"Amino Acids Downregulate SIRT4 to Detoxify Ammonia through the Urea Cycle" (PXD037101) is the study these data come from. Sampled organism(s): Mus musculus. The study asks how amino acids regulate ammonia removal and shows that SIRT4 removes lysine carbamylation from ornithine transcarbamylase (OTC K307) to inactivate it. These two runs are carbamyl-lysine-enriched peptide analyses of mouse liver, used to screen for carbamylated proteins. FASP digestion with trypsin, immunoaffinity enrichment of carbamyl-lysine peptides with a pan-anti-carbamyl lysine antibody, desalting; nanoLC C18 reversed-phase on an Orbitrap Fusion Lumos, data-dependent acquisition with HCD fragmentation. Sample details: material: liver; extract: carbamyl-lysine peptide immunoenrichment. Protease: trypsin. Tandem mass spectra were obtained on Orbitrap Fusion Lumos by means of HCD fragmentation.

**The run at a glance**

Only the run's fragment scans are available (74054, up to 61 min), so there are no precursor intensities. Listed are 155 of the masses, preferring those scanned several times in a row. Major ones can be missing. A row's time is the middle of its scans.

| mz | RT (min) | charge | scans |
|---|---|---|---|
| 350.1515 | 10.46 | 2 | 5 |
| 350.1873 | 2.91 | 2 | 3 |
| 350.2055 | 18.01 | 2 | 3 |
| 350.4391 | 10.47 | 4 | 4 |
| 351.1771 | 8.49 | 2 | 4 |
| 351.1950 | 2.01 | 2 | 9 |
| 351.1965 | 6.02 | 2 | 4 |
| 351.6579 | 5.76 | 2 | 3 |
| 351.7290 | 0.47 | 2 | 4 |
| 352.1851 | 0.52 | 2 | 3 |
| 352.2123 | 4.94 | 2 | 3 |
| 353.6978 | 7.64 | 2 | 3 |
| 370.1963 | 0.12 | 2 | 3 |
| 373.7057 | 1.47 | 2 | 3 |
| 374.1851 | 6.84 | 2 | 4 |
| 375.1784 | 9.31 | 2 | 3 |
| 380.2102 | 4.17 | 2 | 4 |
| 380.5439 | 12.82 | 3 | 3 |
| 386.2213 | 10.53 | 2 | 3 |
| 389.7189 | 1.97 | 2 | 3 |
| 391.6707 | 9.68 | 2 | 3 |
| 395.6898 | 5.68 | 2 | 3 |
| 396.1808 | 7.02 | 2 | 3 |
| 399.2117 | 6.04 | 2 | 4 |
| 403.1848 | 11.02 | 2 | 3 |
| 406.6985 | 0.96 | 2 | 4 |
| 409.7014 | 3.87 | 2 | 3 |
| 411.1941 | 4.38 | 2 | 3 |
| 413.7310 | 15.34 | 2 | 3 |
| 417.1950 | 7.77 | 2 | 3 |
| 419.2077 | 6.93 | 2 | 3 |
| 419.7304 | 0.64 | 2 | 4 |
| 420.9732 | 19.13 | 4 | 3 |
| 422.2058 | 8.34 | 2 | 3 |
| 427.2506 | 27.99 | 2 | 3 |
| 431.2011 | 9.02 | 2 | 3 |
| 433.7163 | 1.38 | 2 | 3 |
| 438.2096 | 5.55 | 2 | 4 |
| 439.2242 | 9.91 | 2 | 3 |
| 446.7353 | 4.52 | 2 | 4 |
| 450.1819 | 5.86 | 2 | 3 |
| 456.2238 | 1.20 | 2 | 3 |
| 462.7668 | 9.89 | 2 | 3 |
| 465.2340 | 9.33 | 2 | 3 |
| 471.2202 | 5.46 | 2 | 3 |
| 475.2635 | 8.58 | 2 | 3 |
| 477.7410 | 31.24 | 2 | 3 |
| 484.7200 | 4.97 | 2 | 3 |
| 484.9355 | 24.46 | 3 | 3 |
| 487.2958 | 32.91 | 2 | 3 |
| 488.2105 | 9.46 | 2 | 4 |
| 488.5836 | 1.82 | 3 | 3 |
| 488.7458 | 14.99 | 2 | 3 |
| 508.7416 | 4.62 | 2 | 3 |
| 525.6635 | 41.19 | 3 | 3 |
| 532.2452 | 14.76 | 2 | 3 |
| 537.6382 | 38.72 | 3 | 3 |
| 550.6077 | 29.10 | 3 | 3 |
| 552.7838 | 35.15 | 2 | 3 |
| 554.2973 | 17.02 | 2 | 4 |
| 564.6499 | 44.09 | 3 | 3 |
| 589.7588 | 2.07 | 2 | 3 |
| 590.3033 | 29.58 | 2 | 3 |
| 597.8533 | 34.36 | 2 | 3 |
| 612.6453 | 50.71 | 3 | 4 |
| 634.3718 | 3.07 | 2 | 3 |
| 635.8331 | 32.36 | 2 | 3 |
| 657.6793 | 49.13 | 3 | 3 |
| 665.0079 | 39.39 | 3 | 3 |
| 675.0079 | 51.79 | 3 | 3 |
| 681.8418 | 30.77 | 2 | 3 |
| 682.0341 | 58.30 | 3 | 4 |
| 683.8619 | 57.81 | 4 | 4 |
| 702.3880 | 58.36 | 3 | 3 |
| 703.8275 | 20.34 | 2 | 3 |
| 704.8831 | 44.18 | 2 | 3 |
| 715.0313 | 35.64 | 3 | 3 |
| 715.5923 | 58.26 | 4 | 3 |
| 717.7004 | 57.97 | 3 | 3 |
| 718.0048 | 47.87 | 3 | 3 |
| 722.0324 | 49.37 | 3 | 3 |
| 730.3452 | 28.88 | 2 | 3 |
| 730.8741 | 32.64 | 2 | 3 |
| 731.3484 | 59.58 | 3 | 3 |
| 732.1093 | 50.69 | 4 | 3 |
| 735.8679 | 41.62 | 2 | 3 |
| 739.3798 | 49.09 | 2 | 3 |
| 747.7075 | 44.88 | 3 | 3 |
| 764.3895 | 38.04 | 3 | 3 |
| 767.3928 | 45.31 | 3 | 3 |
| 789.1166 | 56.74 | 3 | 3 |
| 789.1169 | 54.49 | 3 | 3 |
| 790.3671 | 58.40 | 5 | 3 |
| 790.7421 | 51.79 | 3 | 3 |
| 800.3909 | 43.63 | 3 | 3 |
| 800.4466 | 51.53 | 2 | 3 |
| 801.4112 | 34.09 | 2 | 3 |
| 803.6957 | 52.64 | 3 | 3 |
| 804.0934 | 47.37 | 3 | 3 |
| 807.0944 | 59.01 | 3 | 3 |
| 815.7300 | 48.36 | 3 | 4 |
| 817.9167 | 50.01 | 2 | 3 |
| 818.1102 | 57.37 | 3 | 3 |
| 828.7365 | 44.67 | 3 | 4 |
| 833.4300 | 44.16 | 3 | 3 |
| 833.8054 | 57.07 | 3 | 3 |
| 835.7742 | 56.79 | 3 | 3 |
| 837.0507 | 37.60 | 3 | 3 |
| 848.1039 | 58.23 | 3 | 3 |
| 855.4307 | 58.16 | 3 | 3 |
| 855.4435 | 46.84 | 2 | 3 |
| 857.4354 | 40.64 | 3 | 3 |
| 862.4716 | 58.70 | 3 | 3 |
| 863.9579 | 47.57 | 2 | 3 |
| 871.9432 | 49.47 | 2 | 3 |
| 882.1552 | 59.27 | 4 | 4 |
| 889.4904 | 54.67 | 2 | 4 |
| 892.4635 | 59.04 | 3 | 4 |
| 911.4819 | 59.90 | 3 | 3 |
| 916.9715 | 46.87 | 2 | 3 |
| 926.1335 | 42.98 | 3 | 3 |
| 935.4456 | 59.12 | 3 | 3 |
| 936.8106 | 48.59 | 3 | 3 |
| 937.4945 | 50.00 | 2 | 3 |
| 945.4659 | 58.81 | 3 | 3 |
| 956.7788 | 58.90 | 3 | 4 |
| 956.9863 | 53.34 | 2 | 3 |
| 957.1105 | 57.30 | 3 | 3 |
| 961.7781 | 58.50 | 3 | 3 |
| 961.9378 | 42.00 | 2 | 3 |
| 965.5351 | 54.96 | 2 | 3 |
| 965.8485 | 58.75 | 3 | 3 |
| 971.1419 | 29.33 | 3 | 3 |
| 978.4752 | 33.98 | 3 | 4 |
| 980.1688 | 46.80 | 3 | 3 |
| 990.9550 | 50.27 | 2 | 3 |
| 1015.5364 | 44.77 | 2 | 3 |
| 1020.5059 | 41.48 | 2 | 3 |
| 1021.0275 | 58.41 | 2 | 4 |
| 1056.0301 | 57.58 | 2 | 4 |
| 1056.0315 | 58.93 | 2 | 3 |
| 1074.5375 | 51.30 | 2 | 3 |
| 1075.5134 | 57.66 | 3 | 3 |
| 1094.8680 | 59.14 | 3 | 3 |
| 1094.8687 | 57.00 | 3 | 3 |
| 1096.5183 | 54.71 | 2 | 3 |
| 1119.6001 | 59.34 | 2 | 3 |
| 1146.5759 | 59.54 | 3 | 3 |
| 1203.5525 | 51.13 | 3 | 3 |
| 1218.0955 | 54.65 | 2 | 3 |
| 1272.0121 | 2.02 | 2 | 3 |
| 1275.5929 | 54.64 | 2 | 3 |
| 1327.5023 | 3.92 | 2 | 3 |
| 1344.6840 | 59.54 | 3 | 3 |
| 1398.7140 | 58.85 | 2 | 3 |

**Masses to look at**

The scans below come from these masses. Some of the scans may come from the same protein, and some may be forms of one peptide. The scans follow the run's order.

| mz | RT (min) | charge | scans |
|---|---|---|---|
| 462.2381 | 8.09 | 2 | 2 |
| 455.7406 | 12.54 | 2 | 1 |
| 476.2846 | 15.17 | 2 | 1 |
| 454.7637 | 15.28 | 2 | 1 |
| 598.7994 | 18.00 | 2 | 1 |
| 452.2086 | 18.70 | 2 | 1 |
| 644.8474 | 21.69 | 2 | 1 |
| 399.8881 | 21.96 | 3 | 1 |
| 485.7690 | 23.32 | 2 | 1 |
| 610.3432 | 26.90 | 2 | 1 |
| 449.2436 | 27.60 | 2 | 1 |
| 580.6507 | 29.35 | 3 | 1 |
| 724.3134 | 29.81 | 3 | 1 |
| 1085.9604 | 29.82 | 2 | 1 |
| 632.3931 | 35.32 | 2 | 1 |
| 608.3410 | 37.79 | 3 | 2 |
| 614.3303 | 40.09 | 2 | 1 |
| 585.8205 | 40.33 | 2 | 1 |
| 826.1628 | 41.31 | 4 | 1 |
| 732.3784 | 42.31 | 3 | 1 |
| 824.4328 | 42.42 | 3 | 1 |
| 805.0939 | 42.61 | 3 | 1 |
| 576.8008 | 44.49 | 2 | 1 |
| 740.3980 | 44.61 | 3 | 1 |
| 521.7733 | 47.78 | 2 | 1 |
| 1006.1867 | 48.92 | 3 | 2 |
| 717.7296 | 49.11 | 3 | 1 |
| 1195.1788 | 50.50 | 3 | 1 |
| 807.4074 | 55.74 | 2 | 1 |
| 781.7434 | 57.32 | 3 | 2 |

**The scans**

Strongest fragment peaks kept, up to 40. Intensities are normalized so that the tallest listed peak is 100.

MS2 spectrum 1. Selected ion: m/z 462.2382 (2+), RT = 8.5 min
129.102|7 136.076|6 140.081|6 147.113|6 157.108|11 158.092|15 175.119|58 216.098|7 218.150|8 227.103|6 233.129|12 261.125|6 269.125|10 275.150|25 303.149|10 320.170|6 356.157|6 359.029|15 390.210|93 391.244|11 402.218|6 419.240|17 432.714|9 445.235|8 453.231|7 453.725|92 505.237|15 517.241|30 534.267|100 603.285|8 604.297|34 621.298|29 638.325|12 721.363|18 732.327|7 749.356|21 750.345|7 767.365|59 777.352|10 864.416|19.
Marked peaks: 175.119 [y1 +R] | 390.210 [y3 +SQ] | 505.237 [y4 +D] | 767.365 [y6 +YV] | 320.170 [b2 +RY] | 419.240 [b3 +V] | 534.267 [b4 +D] | 621.298 [b5 +S] | 749.356 [b6 +Q] | 157.108 [y1-18] | 158.092 [y1-17] | 750.345 [y6-17] | 402.218 [b3-17] | 517.241 [b4-17] | 603.285 [b5-18] | 732.327 [b6-17] | 391.244 [a3] | 721.363 [a6] | 453.231 [parent-18^2+] | 453.725 [parent-17^2+] | 216.098 [int(SQ)] | 136.076 [imm. Y]
Best hit: RYVDSQR
Estimated probability: 99%
Close rivals: none found

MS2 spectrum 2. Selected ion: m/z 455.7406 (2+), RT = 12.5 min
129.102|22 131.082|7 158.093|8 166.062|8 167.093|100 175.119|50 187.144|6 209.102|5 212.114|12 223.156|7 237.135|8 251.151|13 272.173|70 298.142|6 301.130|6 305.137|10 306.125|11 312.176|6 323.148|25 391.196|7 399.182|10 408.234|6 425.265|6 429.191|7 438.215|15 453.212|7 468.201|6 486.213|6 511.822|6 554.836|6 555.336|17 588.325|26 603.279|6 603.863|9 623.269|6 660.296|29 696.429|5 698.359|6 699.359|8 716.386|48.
Marked peaks: 175.119 [y1 +R] | 251.151 [b2 +HL] | 623.269 [b5 +NEE] | 158.093 [y1-17] | 223.156 [a2]
Best hit: HLNEEIR
Estimated probability: 20%
Close rivals: GHLDAELR [15%]
More than one peptide fits the precursor and some of the fragments.

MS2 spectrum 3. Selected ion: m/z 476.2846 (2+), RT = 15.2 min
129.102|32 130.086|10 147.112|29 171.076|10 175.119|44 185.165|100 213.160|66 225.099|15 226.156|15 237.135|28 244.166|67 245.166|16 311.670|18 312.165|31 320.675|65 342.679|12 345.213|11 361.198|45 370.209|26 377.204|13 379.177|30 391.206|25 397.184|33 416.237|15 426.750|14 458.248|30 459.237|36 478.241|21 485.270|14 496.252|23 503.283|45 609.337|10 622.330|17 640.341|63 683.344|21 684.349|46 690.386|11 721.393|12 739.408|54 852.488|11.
Marked peaks: 147.112 [y1 +K] | 244.166 [y2 +P] | 345.213 [y3 +T] | 503.283 [y5 +SA] | 640.341 [y6 +H] | 320.675 [y6^2+] | 739.408 [y7 +V] | 370.209 [y7^2+] | 852.488 [y8 +L] | 426.750 [y8^2+] | 213.160 [b2 +VL] | 129.102 [y1-18] | 130.086 [y1-17] | 226.156 [y2-18] | 485.270 [y5-18] | 622.330 [y6-18] | 311.670 [y6-18^2+] | 721.393 [y7-18] | 185.165 [a2] | 225.099 [int(HS)] | 237.135 [int(VH)] | 397.184 [int(HSAT)]
Best hit: VLVHSATPK
Estimated probability: 99%
Close rivals: none found

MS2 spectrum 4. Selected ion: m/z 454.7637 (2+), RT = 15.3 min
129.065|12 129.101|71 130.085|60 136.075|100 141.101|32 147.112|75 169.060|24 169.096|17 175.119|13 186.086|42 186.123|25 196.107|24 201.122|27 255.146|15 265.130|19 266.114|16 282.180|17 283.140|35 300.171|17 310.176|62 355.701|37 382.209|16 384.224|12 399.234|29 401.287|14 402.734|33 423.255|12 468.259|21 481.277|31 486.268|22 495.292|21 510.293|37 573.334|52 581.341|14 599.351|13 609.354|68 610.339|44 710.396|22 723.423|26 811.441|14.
Marked peaks: 147.112 [y1 +K] | 310.176 [y2 +Y] | 423.255 [y3 +L] | 510.293 [y4 +S] | 609.354 [y5 +V] | 300.171 [b2 +NK(cam)] | 399.234 [b3 +V] | 486.268 [b4 +S] | 599.351 [b5 +L] | 129.101 [y1-18] | 130.085 [y1-17] | 283.140 [b2-17] | 382.209 [b3-17] | 468.259 [b4-18] | 581.341 [b5-18] | 201.122 [int(SL)] | 136.075 [imm. Y]
Best hit: NK(cam)VSLYK
Estimated probability: 55%
Close rivals: (cam)-NKVSLYK [20%]
The site of the modification is ambiguous.

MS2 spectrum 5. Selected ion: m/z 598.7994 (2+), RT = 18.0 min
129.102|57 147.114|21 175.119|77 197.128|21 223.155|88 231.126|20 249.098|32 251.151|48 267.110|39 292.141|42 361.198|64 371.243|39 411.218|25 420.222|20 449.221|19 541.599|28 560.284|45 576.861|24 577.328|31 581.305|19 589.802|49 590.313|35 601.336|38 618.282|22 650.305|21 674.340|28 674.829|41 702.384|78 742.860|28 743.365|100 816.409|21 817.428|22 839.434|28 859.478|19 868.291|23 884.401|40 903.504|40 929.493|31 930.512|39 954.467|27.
Marked peaks: 175.119 [y1 +R] | 371.243 [y3 +PV] | 601.336 [y5 +TE] | 702.384 [y6 +T] | 839.434 [y7 +H] | 420.222 [y7^2+] | 954.467 [y8 +D] | 411.218 [y7-18^2+] | 589.802 [parent-18^2+]
Best hit: ELDHTTEPVR
Estimated probability: 99%
Close rivals: none found

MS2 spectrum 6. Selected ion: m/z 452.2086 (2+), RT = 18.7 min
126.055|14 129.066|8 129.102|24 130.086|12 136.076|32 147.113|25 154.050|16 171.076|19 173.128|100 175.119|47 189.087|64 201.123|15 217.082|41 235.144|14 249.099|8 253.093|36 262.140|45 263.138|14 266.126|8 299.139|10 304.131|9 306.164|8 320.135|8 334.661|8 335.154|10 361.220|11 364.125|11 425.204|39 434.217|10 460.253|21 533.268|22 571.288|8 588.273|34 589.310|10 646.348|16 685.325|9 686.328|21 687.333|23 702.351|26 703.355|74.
Marked peaks: 147.113 [y1 +K] | 262.140 [y2 +D] | 425.204 [y3 +Y] | 687.333 [y5 +VY] | 217.082 [b2 +SE] | 129.102 [y1-18] | 130.086 [y1-17] | 189.087 [a2] | 136.076 [imm. Y]
Best hit: SEVYYDK
Estimated probability: 99%
Close rivals: none found

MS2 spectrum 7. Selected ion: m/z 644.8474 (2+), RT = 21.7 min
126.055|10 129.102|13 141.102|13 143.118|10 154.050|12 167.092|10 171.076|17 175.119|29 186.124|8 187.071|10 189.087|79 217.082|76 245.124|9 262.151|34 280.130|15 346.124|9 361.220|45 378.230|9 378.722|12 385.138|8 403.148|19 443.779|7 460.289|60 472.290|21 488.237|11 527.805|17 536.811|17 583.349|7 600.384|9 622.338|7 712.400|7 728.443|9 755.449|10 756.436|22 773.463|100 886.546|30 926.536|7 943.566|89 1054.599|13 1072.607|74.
Marked peaks: 175.119 [y1 +R] | 262.151 [y2 +S] | 361.220 [y3 +V] | 460.289 [y4 +V] | 773.463 [y6 +QK(cam)] | 886.546 [y7 +L] | 443.779 [y7^2+] | 943.566 [y8 +G] | 472.290 [y8^2+] | 1072.607 [y9 +E] | 536.811 [y9^2+] | 217.082 [b2 +SE] | 346.124 [b3 +E] | 403.148 [b4 +G] | 245.124 [y2-17] | 755.449 [y6-18] | 756.436 [y6-17] | 378.230 [y6-18^2+] | 378.722 [y6-17^2+] | 926.536 [y8-17] | 1054.599 [y9-18] | 527.805 [y9-18^2+] | 385.138 [b4-18] | 189.087 [a2] | 187.071 [int(EG)]
Best hit: SEEGLQK(cam)VVSR
Estimated probability: 75%
Close rivals: none found

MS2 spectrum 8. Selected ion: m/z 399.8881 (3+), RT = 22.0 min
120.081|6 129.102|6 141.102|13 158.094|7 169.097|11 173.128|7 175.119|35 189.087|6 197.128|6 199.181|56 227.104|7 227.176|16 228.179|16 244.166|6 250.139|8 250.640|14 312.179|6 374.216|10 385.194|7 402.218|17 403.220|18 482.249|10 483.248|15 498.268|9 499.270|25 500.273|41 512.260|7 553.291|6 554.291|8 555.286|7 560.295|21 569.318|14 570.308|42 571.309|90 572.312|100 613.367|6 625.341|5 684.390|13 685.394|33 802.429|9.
Marked peaks: 175.119 [y1 +R] | 374.216 [y4 +AGA] | 560.295 [y5 +W] | 802.429 [y7 +GK(cam)] | 158.094 [y1-17]
Best hit: LQGPGK(cam)WAGAR
Estimated probability: 35%
Close rivals: none found

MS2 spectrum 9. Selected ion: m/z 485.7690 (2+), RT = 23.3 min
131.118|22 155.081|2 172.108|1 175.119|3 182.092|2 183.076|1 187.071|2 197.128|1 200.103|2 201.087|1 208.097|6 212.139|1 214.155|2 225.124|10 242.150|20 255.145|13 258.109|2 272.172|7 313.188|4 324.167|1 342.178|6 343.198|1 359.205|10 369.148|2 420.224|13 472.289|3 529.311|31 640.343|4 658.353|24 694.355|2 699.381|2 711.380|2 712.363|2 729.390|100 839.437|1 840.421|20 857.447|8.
Marked peaks: 175.119 [y1 +R] | 272.172 [y2 +P] | 359.205 [y3 +S] | 472.289 [y4 +L] | 529.311 [y5 +G] | 658.353 [y6 +E] | 729.390 [y7 +A] | 857.447 [y8 +Q] | 242.150 [b2 +LQ] | 313.188 [b3 +A] | 255.145 [y2-17] | 342.178 [y3-17] | 640.343 [y6-18] | 711.380 [y7-18] | 712.363 [y7-17] | 839.437 [y8-18] | 840.421 [y8-17] | 420.224 [y8-18^2+] | 225.124 [b2-17] | 214.155 [a2] | 172.108 [int(QA-28)] | 183.076 [int(AE-18)] | 187.071 [int(EG)] | 200.103 [int(QA)] | 201.087 [int(AE)] | 258.109 [int(AEG)]
Best hit: LQAEGLSPR
Estimated probability: 99%
Close rivals: none found

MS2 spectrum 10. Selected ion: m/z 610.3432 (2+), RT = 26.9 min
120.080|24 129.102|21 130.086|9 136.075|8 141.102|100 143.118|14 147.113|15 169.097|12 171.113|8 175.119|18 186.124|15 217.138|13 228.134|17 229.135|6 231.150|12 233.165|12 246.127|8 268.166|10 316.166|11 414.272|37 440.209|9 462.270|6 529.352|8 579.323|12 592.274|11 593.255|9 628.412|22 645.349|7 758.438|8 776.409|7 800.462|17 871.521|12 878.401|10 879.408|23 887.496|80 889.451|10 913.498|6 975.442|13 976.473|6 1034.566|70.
Marked peaks: 175.119 [y1 +R] | 529.352 [y5] | 628.412 [y6 +V] | 800.462 [y8 +GD] | 887.496 [y9 +S] | 1034.566 [y10 +F] | 592.274 [b5] | 316.166 [b2-17] | 120.080 [imm. F]
Best hit: K(cam)FSGDVVLAAR
Estimated probability: 85%
Close rivals: (cam)-KFSGDVVLAAR [5%]
The site of the modification is ambiguous.

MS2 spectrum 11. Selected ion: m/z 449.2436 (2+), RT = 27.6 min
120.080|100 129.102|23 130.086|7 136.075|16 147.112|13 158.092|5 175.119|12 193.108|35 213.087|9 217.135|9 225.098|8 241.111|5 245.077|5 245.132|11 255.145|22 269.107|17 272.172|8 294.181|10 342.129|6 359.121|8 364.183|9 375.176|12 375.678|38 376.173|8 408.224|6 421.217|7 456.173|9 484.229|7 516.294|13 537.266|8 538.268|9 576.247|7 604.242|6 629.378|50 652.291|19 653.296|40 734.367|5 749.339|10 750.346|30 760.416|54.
Marked peaks: 175.119 [y1 +R] | 272.172 [y2 +P] | 516.294 [y4 +ML] | 629.378 [y5 +L] | 760.416 [y6 +M] | 269.107 [b2 +HM] | 158.092 [y1-17] | 255.145 [y2-17] | 364.183 [b3-18] | 241.111 [a2] | 376.173 [int(MLM)]
Best hit: HMLMLPR
Estimated probability: 99%
Close rivals: none found

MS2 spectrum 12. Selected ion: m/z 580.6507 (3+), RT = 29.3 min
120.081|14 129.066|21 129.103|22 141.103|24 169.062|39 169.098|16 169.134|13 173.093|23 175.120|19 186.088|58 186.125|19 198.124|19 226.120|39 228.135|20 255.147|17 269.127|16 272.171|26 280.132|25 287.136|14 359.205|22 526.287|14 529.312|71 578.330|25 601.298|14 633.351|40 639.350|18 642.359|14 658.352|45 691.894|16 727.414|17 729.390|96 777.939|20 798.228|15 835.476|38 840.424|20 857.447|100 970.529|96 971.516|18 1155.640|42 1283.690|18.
Against scan 9, this peptide measures about 769.41 Da heavier. Recurring here: scan 9's y1, y2, y3, y5, y6, y7 and y8.
Marked peaks: 175.120 [y1 +R] | 272.171 [y2 +P] | 359.205 [y3 +S] | 529.312 [y5 +GL] | 658.352 [y6 +E] | 729.390 [y7 +A] | 857.447 [y8 +Q] | 970.529 [y9 +L] | 1155.640 [y10 +K(cam)] | 578.330 [y10^2+] | 642.359 [y11^2+ +Q] | 691.894 [y12^2+ +V] | 727.414 [y13^2+ +A] | 777.939 [y14^2+ +T] | 186.088 [b2 +GQ] | 287.136 [b3 +T] | 255.147 [y2-17] | 228.135 [y4-17^2+] | 840.424 [y8-17] | 633.351 [y11-18^2+] | 169.062 [b2-17] | 269.127 [b3-18] | 173.093 [int(TA)]
Best hit: GQTAVQK(cam)LQAEGLSPR
Estimated probability: 90%
Close rivals: none found

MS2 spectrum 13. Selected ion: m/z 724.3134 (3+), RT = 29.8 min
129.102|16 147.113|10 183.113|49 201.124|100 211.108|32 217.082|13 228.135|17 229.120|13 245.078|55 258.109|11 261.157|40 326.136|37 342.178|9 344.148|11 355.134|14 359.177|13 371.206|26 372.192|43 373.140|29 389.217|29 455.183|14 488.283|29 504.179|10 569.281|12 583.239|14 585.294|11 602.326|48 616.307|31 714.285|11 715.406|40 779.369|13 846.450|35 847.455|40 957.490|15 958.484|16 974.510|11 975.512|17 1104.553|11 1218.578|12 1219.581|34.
Marked peaks: 616.307 [y6] | 779.369 [y7 +Y] | 373.140 [b3 +ENE]
Best hit: ENEC(cam)HFYAGGQVYPGEASR
Estimated probability: 60%
Close rivals: none found
Likely also present: EVDEQMLNVQNK (2+), giving 147.113 [y1] | 229.120 [b2] | 261.157 [y2] | 344.148 [b3] | 389.217 [y3] | 488.283 [y4] | 602.326 [y5] | 715.406 [y6] | 846.450 [y7] | 974.510 [y8] | 1218.578 [y10]

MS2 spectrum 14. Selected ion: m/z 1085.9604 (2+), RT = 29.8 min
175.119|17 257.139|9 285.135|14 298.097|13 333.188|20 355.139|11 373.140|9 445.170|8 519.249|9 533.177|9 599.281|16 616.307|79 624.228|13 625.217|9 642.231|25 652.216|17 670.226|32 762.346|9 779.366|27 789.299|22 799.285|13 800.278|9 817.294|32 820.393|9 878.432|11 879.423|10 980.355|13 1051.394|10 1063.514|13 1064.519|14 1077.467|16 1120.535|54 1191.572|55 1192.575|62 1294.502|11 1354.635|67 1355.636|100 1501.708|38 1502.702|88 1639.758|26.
Marked peaks: 175.119 [y1 +R] | 333.188 [y3 +AS] | 519.249 [y5 +GE] | 616.307 [y6 +P] | 779.366 [y7 +Y] | 878.432 [y8 +V] | 1063.514 [y10 +GQ] | 1120.535 [y11 +G] | 1191.572 [y12 +A] | 1354.635 [y13 +Y] | 1501.708 [y14 +F] | 373.140 [b3 +ENE] | 670.226 [b5 +C(cam)H] | 817.294 [b6 +F] | 980.355 [b7 +Y] | 1051.394 [b8 +A] | 599.281 [y6-17] | 762.346 [y7-17] | 652.216 [b5-18] | 799.285 [b6-18] | 800.278 [b6-17] | 642.231 [a5] | 789.299 [a6] | 1077.467 [parent-17^2+] | 257.139 [int(HF-28)] | 285.135 [int(HF)] | 298.097 [int(C(cam)H)] | 1064.519 [y10 M+1] | 1192.575 [y12 M+1] | 1355.636 [y13 M+1]
Best hit: ENEC(cam)HFYAGGQVYPGEASR
Estimated probability: 90%
Close rivals: none found

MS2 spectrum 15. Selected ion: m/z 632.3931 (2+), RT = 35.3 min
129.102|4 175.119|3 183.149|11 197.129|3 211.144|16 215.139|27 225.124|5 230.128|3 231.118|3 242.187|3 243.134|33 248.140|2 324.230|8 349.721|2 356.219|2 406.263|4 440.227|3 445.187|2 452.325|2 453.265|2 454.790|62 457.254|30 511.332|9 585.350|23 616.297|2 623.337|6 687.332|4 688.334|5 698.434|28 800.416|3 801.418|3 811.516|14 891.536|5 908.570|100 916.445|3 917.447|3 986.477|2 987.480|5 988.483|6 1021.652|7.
Marked peaks: 175.119 [y1 +R] | 457.254 [y4 +PQG] | 585.350 [y5 +K] | 698.434 [y6 +I] | 349.721 [y6^2+] | 811.516 [y7 +L] | 406.263 [y7^2+] | 908.570 [y8 +P] | 454.790 [y8^2+] | 1021.652 [y9 +L] | 511.332 [y9^2+] | 243.134 [b2 +EL] | 356.219 [b3 +L] | 440.227 [y4-17] | 891.536 [y8-17] | 225.124 [b2-18] | 215.139 [a2] | 183.149 [int(LP-28)] | 211.144 [int(LP)] | 242.187 [int(IK)] | 324.230 [int(LLP)] | 452.325 [int(PLIK)]
Best hit: ELLPLIKPQGR
Estimated probability: 99%
Close rivals: none found

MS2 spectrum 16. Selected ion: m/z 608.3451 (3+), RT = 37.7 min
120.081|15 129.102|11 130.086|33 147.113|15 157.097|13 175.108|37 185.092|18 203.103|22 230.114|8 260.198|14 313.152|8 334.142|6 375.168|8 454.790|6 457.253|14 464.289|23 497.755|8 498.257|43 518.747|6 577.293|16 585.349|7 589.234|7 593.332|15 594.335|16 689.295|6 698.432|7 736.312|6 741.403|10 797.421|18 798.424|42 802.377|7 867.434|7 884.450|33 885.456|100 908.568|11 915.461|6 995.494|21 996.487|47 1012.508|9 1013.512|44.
Marked peaks: 457.253 [y4] | 585.349 [y5 +K] | 698.432 [y6 +I] | 908.568 [y8 +PL] | 454.790 [y8^2+] | 689.295 [b5] | 802.377 [b6 +L] | 915.461 [b7 +L] | 1012.508 [b8 +P] | 995.494 [b8-17] | 497.755 [b8-18^2+]
Best hit: DVC(cam)K(cam)ELLPLIKPQGR
Estimated probability: 35%
Close rivals: none found

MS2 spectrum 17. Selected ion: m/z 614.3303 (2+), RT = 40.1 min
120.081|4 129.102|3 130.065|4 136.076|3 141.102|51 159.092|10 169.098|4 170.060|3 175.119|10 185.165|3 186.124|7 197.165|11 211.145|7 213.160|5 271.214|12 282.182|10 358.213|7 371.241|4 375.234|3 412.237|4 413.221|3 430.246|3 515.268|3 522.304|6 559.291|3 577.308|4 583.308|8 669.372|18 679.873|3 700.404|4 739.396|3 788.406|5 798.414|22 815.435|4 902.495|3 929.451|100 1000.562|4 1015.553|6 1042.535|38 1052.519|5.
Marked peaks: 175.119 [y1 +R] | 375.234 [y3 +SL] | 522.304 [y4 +F] | 669.372 [y5 +F] | 798.414 [y6 +E] | 929.451 [y7 +M] | 1042.535 [y8 +I] | 430.246 [b3 +K(cam)IM] | 559.291 [b4 +E] | 358.213 [y3-17] | 282.182 [b2-17] | 412.237 [b3-18] | 413.221 [b3-17] | 271.214 [a2] | 120.081 [imm. F]
Best hit: K(cam)IMEFFSLR
Estimated probability: 80%
Close rivals: (cam)-KIMEFFSLR [10%]
The site of the modification is ambiguous.

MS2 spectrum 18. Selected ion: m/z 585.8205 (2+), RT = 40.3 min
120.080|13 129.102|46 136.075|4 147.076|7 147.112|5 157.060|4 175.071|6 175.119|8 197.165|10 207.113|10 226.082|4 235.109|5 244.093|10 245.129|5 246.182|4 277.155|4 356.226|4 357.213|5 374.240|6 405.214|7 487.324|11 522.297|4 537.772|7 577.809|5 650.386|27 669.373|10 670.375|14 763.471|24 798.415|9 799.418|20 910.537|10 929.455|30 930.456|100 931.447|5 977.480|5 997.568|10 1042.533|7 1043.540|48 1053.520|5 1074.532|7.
Marked peaks: 175.119 [y1 +R] | 522.297 [y4 +FSL] | 669.373 [y5 +F] | 798.415 [y6 +E] | 929.455 [y7 +M] | 1042.533 [y8 +I] | 120.080 [imm. F]
Best hit: KIMEFFSLR
Estimated probability: 99%
Close rivals: none found

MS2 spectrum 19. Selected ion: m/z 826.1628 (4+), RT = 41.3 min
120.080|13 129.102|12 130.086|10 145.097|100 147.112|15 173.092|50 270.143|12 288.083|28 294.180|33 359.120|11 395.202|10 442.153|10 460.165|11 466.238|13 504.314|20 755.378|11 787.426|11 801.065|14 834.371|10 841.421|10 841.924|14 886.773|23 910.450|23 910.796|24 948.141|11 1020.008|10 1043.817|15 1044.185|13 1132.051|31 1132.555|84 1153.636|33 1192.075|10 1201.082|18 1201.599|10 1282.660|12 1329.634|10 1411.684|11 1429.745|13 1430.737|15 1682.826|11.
Marked peaks: no ion series assigned
Best hit: no peptide assigned

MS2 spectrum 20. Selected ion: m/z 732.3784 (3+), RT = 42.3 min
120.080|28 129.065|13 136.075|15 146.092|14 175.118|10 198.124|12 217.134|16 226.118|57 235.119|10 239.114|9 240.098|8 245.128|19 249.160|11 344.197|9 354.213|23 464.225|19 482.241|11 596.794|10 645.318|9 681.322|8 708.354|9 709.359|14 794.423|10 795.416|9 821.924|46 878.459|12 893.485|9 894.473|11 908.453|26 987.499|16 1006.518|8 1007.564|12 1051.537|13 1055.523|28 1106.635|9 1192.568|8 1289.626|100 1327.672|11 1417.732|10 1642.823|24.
Marked peaks: no ion series assigned
Best hit: unidentified

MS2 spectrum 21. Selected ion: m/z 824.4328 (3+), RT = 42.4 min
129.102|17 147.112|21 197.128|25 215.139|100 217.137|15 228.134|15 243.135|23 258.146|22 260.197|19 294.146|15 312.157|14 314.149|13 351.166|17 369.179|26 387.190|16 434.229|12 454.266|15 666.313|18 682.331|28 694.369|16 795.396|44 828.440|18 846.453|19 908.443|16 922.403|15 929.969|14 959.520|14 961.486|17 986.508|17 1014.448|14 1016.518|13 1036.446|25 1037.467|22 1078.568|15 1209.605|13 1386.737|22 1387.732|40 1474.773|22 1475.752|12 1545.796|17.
Marked peaks: 147.112 [y1 +K] | 260.197 [y2 +I] | 1387.732 [y11] | 694.369 [y11^2+] | 1474.773 [y12 +S] | 1545.796 [y13 +A] | 929.969 [y16^2+ +NAQ] | 986.508 [y17^2+ +I] | 243.135 [b2 +EI] | 387.190 [b4 +SG] | 129.102 [y1-18] | 828.440 [y14-18^2+] | 312.157 [b3-18] | 369.179 [b4-18] | 215.139 [a2] | 228.134 [int(IN)] | 258.146 [int(ISG)] | 314.149 [int(NAQ)]
Best hit: EISGIINAQASPK(cm)EEC(cam)ALEIIK
Estimated probability: 35%
Close rivals: none found

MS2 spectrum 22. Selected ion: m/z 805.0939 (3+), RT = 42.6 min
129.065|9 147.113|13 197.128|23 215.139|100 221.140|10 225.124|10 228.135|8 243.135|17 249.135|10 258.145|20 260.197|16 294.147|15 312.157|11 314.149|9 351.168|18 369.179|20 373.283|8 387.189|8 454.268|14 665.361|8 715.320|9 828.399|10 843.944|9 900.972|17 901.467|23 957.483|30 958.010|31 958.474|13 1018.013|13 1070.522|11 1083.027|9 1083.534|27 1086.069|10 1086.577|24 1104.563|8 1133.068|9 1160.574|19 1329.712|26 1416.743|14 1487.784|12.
Marked peaks: 147.113 [y1 +K] | 260.197 [y2 +I] | 373.283 [y3 +I] | 1104.563 [y9] | 1329.712 [y11 +PK] | 665.361 [y11^2+] | 1416.743 [y12 +S] | 1487.784 [y13 +A] | 843.944 [y15^2+ +AQ] | 900.972 [y16^2+ +N] | 1086.069 [y20^2+] | 243.135 [b2 +EI] | 387.189 [b4 +SG] | 225.124 [b2-18] | 312.157 [b3-18] | 369.179 [b4-18] | 215.139 [a2] | 228.135 [int(IN)] | 258.145 [int(KE)] | 314.149 [int(NAQ)] | 901.467 [y16^2+ M+1] | 1086.577 [y20^2+ M+1]
Best hit: EISGIINAQASPKEEC(cam)ALEIIK
Estimated probability: 99%
Close rivals: none found

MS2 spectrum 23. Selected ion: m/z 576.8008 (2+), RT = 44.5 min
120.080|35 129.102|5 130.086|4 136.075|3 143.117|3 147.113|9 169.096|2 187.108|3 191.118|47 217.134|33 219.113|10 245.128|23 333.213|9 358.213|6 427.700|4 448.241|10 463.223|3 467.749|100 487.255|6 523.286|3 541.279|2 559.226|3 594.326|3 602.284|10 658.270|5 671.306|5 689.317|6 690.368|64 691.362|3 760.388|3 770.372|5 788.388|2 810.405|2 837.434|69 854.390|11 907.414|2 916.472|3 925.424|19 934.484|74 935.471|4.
Marked peaks: 147.113 [y1 +K] | 333.213 [y3 +SV] | 448.241 [y4 +D] | 690.368 [y6 +LE] | 837.434 [y7 +F] | 934.484 [y8 +P] | 467.749 [y8^2+] | 541.279 [y9^2+ +F] | 219.113 [b2 +AF] | 907.414 [b8] | 129.102 [y1-18] | 130.086 [y1-17] | 916.472 [y8-18] | 191.118 [a2] | 169.096 [int(SV-18)] | 187.108 [int(SV)] | 217.134 [int(FP-28)] | 245.128 [int(FP)] | 358.213 [int(PFL)] | 487.255 [int(PFLE)] | 602.284 [int(PFLED)] | 689.317 [int(PFLEDS)] | 120.080 [imm. F]
Best hit: AFPFLEDSVK
Estimated probability: 99%
Close rivals: none found

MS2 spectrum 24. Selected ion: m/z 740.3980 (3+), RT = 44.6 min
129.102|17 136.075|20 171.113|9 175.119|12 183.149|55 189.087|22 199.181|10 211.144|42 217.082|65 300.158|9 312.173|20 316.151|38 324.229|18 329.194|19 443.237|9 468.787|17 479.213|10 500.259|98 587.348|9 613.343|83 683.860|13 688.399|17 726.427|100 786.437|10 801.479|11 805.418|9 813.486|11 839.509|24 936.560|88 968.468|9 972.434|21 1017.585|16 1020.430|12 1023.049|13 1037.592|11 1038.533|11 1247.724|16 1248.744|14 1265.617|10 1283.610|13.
Marked peaks: 175.119 [y1 +R] | 329.194 [y3 +PG] | 443.237 [y4 +N] | 500.259 [y5 +G] | 613.343 [y6 +L] | 726.427 [y7 +L] | 839.509 [y8 +I] | 936.560 [y9 +P] | 468.787 [y9^2+] | 217.082 [b2 +SE] | 316.151 [b3 +V] | 479.213 [b4 +Y] | 972.434 [b8] | 1283.610 [b11 +PLT] | 1023.049 [b19^2+] | 1265.617 [b11-18] | 189.087 [a2] | 171.113 [int(LG)] | 183.149 [int(PL-28)] | 211.144 [int(PL)] | 324.229 [int(PIL)] | 136.075 [imm. Y]
Best hit: SEVYYDKSPLTPILLGNPGR
Estimated probability: 99%
Close rivals: none found

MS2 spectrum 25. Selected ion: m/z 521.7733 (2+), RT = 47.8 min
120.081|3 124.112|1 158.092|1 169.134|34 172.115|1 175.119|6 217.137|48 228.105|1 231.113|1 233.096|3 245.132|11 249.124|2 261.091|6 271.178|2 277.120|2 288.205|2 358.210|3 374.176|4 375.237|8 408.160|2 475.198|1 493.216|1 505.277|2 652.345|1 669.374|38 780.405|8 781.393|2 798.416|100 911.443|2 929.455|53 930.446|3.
Relative to scan 18, this peptide measures about 128.09 Da lighter. The peaks in common include scan 18's y1, y5, y6 and y7.
Marked peaks: 175.119 [y1 +R] | 288.205 [y2 +L] | 375.237 [y3 +S] | 669.374 [y5 +FF] | 798.416 [y6 +E] | 929.455 [y7 +M] | 245.132 [b2 +IM] | 374.176 [b3 +E] | 158.092 [y1-17] | 271.178 [y2-17] | 358.210 [y3-17] | 505.277 [y4-17] | 652.345 [y5-17] | 780.405 [y6-18] | 781.393 [y6-17] | 911.443 [y7-18] | 217.137 [a2] | 233.096 [int(ME-28)] | 249.124 [int(EF-28)] | 261.091 [int(ME)] | 277.120 [int(EF)] | 408.160 [int(MEF)] | 120.081 [imm. F]
Best hit: IMEFFSLR
Estimated probability: 99%
Close rivals: none found

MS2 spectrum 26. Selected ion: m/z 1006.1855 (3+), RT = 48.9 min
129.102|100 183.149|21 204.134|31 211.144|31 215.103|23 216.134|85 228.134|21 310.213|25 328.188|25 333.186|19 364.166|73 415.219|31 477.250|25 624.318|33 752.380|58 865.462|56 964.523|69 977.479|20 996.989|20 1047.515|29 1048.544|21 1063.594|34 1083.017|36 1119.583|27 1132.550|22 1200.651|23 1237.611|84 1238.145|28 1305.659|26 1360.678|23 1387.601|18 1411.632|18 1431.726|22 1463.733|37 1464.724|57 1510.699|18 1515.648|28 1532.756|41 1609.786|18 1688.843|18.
Marked peaks: 204.134 [y2 +GK] | 364.166 [y3 +C(cam)] | 477.250 [y4 +L] | 624.318 [y5 +F] | 752.380 [y7 +GA] | 865.462 [y8 +L] | 964.523 [y9 +V] | 1063.594 [y10 +V] | 1200.651 [y11 +H] | 1360.678 [y12 +C(cam)] | 1431.726 [y13 +A] | 1532.756 [y14 +T] | 1688.843 [y16 +GV] | 996.989 [y19^2+ +C(cam)GS] | 1047.515 [y20^2+ +T] | 1083.017 [y21^2+ +A] | 1132.550 [y22^2+ +V] | 1237.611 [y24^2+ +PL] | 215.103 [b2 +VD] | 328.188 [b3 +L] | 415.219 [b4 +S] | 977.479 [b19^2+] | 129.102 [y1-18] | 183.149 [int(PL-28)] | 211.144 [int(PL)] | 216.134 [int(SK)] | 310.213 [int(PLV)]
Best hit: VDLSKPLVATC(cam)GSGVTAC(cam)HVVLGAFLC(cam)GK
Estimated probability: 99%
Close rivals: none found

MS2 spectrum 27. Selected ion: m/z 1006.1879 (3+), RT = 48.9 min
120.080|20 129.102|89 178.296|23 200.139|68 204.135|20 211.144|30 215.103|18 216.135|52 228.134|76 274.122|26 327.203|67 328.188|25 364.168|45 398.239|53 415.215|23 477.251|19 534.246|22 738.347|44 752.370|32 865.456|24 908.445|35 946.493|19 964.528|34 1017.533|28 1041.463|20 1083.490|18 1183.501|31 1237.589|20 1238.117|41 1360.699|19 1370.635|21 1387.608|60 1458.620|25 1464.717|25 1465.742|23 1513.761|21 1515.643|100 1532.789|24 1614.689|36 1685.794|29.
Same precursor as scan 26 and at about the same time. Shared peaks include scan 26's y2, y3, y4, y7, y8, y9, y12 and y14.
Marked peaks: 204.135 [y2 +GK] | 364.168 [y3 +C(cam)] | 477.251 [y4 +L] | 752.370 [y7 +GAF] | 865.456 [y8 +L] | 964.528 [y9 +V] | 1360.699 [y12 +C(cam)HV] | 1532.789 [y14 +TA] | 215.103 [b2 +VD] | 328.188 [b3 +L] | 415.215 [b4 +S] | 129.102 [y1-18] | 908.445 [y18-17^2+] | 120.080 [imm. F]
Best hit: VDLSKPLVATC(cam)GSGVTAC(cam)HVVLGAFLC(cam)GK
Estimated probability: 90%
Close rivals: none found

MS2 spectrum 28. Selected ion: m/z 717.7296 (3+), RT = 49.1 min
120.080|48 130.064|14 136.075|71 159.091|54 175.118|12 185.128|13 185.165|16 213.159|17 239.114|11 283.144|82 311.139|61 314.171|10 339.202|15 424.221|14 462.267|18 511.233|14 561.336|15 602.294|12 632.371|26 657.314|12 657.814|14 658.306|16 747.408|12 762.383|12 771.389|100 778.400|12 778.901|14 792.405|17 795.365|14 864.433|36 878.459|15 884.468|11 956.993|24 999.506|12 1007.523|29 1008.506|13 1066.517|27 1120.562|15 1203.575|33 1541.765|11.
Marked peaks: no ion series assigned
Best hit: no confident match

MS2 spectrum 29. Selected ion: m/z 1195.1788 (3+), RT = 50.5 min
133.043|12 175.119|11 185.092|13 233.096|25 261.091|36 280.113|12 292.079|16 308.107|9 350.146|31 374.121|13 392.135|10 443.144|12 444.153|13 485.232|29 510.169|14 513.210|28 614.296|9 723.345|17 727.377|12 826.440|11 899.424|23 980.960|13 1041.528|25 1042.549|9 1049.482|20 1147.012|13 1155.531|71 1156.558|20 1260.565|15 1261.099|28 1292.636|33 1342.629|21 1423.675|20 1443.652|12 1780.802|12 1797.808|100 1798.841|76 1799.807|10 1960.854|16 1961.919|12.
Marked peaks: 175.119 [y1 +R] | 614.296 [y4 +EYF] | 727.377 [y5 +L] | 826.440 [y6 +V] | 1041.528 [y8 +SQ] | 1292.636 [y10 +HN] | 1423.675 [y11 +M] | 1797.808 [y14 +PNY] | 899.424 [y14^2+] | 980.960 [y15^2+ +Y] | 1049.482 [y16^2+ +H] | 1155.531 [y18^2+ +PD] | 261.091 [b2 +EM] | 392.135 [b3 +M] | 1780.802 [y14-17] | 1147.012 [y18-17^2+] | 374.121 [b3-18] | 233.096 [a2] | 280.113 [int(C(cam)F-28)] | 292.079 [int(MC(cam))] | 308.107 [int(C(cam)F)] | 350.146 [int(PDH)] | 510.169 [int(C(cam)FSD)] | 513.210 [int(PDHY)] | 723.345 [int(PIPDHY)] | 133.043 [imm. C(cam)]
Best hit: EMMC(cam)FSDYPIPDHYPNYMHNSQVLEYFR
Estimated probability: 90%
Close rivals: none found

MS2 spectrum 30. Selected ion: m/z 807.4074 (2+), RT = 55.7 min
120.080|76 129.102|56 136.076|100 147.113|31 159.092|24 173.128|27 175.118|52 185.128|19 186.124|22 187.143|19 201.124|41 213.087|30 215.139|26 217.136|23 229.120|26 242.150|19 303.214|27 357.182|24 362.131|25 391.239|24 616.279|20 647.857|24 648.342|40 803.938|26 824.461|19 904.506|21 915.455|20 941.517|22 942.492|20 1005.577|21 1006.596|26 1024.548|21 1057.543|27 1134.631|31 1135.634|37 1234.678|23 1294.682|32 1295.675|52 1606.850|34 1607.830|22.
Marked peaks: no ion series assigned
Best hit: unknown

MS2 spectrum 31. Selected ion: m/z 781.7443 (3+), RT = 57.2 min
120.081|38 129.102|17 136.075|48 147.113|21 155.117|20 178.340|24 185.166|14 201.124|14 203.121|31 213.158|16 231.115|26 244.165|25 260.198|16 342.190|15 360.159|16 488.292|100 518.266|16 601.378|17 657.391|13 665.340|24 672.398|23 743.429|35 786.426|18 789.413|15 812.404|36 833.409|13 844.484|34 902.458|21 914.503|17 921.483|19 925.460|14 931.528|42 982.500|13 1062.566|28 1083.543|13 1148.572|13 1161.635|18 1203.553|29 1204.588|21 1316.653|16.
Marked peaks: 147.113 [y1 +K] | 260.198 [y2 +L] | 488.292 [y4 +PM] | 601.378 [y5 +L] | 844.484 [y8 +TAA] | 931.528 [y9 +S] | 1062.566 [y10 +M] | 1161.635 [y11 +V] | 231.115 [b2 +VM] | 360.159 [b3 +E] | 833.409 [b7] | 129.102 [y1-18] | 914.503 [y9-17] | 902.458 [b8-18] | 203.121 [a2] | 201.124 [int(LS)] | 120.081 [imm. F] | 136.075 [imm. Y]
Best hit: VMEVNFLSYVVMSTAALPMLK
Estimated probability: 99%
Close rivals: none found

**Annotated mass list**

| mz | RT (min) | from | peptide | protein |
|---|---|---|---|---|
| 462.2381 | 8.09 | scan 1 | RYVDSQR | Fmo5 |
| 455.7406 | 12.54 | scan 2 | HLNEEIR (only a guess) | - |
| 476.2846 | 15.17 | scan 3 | VLVHSATPK | Tysnd1 |
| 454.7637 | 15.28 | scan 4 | NK(cam)VSLYK (uncertain) | Fmo5, if the peptide is right |
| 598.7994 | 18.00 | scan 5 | ELDHTTEPVR | Tysnd1 |
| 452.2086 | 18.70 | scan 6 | SEVYYDK | Hsd11b1 |
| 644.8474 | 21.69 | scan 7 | SEEGLQK(cam)VVSR (uncertain) | Hsd11b1, if the peptide is right |
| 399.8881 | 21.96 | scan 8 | LQGPGK(cam)WAGAR (only a guess) | Fmo5, if the peptide is right |
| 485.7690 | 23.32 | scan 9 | LQAEGLSPR | Cbr1 (or a close relative) |
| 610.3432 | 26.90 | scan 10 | K(cam)FSGDVVLAAR (site uncertain) | Cbr1 |
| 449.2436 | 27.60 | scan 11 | HMLMLPR | Nat8f1 |
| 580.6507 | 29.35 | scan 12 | GQTAVQK(cam)LQAEGLSPR | Cbr1 |
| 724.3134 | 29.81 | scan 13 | ENEC(cam)HFYAGGQVYPGEASR (uncertain) | Prdx4, if the peptide is right |
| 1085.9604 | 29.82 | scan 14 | ENEC(cam)HFYAGGQVYPGEASR | Prdx4 |
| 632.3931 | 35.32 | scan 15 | ELLPLIKPQGR | Cbr1 |
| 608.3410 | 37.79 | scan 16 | DVC(cam)K(cam)ELLPLIKPQGR (only a guess) | Cbr1, if the peptide is right |
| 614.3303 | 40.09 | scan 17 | K(cam)IMEFFSLR (site uncertain) | Hsd11b1 |
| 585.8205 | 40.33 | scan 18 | KIMEFFSLR | Hsd11b1 |
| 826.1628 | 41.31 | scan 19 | no label | - |
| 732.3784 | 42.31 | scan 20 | no label | - |
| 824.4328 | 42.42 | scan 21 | EISGIINAQASPK(cm)EEC(cam)ALEIIK (only a guess) | Hsd11b1, if the peptide is right |
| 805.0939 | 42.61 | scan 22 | EISGIINAQASPKEEC(cam)ALEIIK | Hsd11b1 |
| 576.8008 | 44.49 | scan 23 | AFPFLEDSVK | Fmo5 |
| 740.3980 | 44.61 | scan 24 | SEVYYDKSPLTPILLGNPGR | Hsd11b1 |
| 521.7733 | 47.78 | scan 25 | IMEFFSLR | Hsd11b1 |
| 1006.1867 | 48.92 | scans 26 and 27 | VDLSKPLVATC(cam)GSGVTAC(cam)HVVLGAFLC(cam)GK | Mpst |
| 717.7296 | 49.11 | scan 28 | no label | - |
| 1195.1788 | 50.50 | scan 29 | EMMC(cam)FSDYPIPDHYPNYMHNSQVLEYFR | Fmo5 |
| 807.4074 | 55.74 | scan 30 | no label | - |
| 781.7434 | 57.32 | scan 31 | VMEVNFLSYVVMSTAALPMLK | Hsd11b1 |

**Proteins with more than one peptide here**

- Scans 1, 23 and 29: 3 peptides of Flavin-containing monooxygenase 5 (Fmo5, P97872). These scans cover residues 66-93, 335-344 and 419-425 of its 533 residues. Scans 4 and 8 may belong here too.
- Scans 3 and 5: 2 peptides of Peroxisomal leader peptide-processing protease (Tysnd1, Q9DBA6). These scans cover residues 383-391 and 542-551 of its 568 residues.
- Scans 6, 17, 18, 22, 24, 25 and 31: 6 peptides of 11-beta-hydroxysteroid dehydrogenase 1 (Hsd11b1, P50172). These scans cover residues 139-159, 226-247 and 254-282 of its 292 residues. Scans 7 and 21 may belong here too.
- Scans 9, 10, 12 and 15: 4 peptides of Carbonyl reductase [NADPH] 1 (Cbr1, P48758). These scans cover residues 28-38, 43-58 and 124-134 of its 277 residues. 1 of the peptides could also come from a close relative. Scan 16 may belong here too.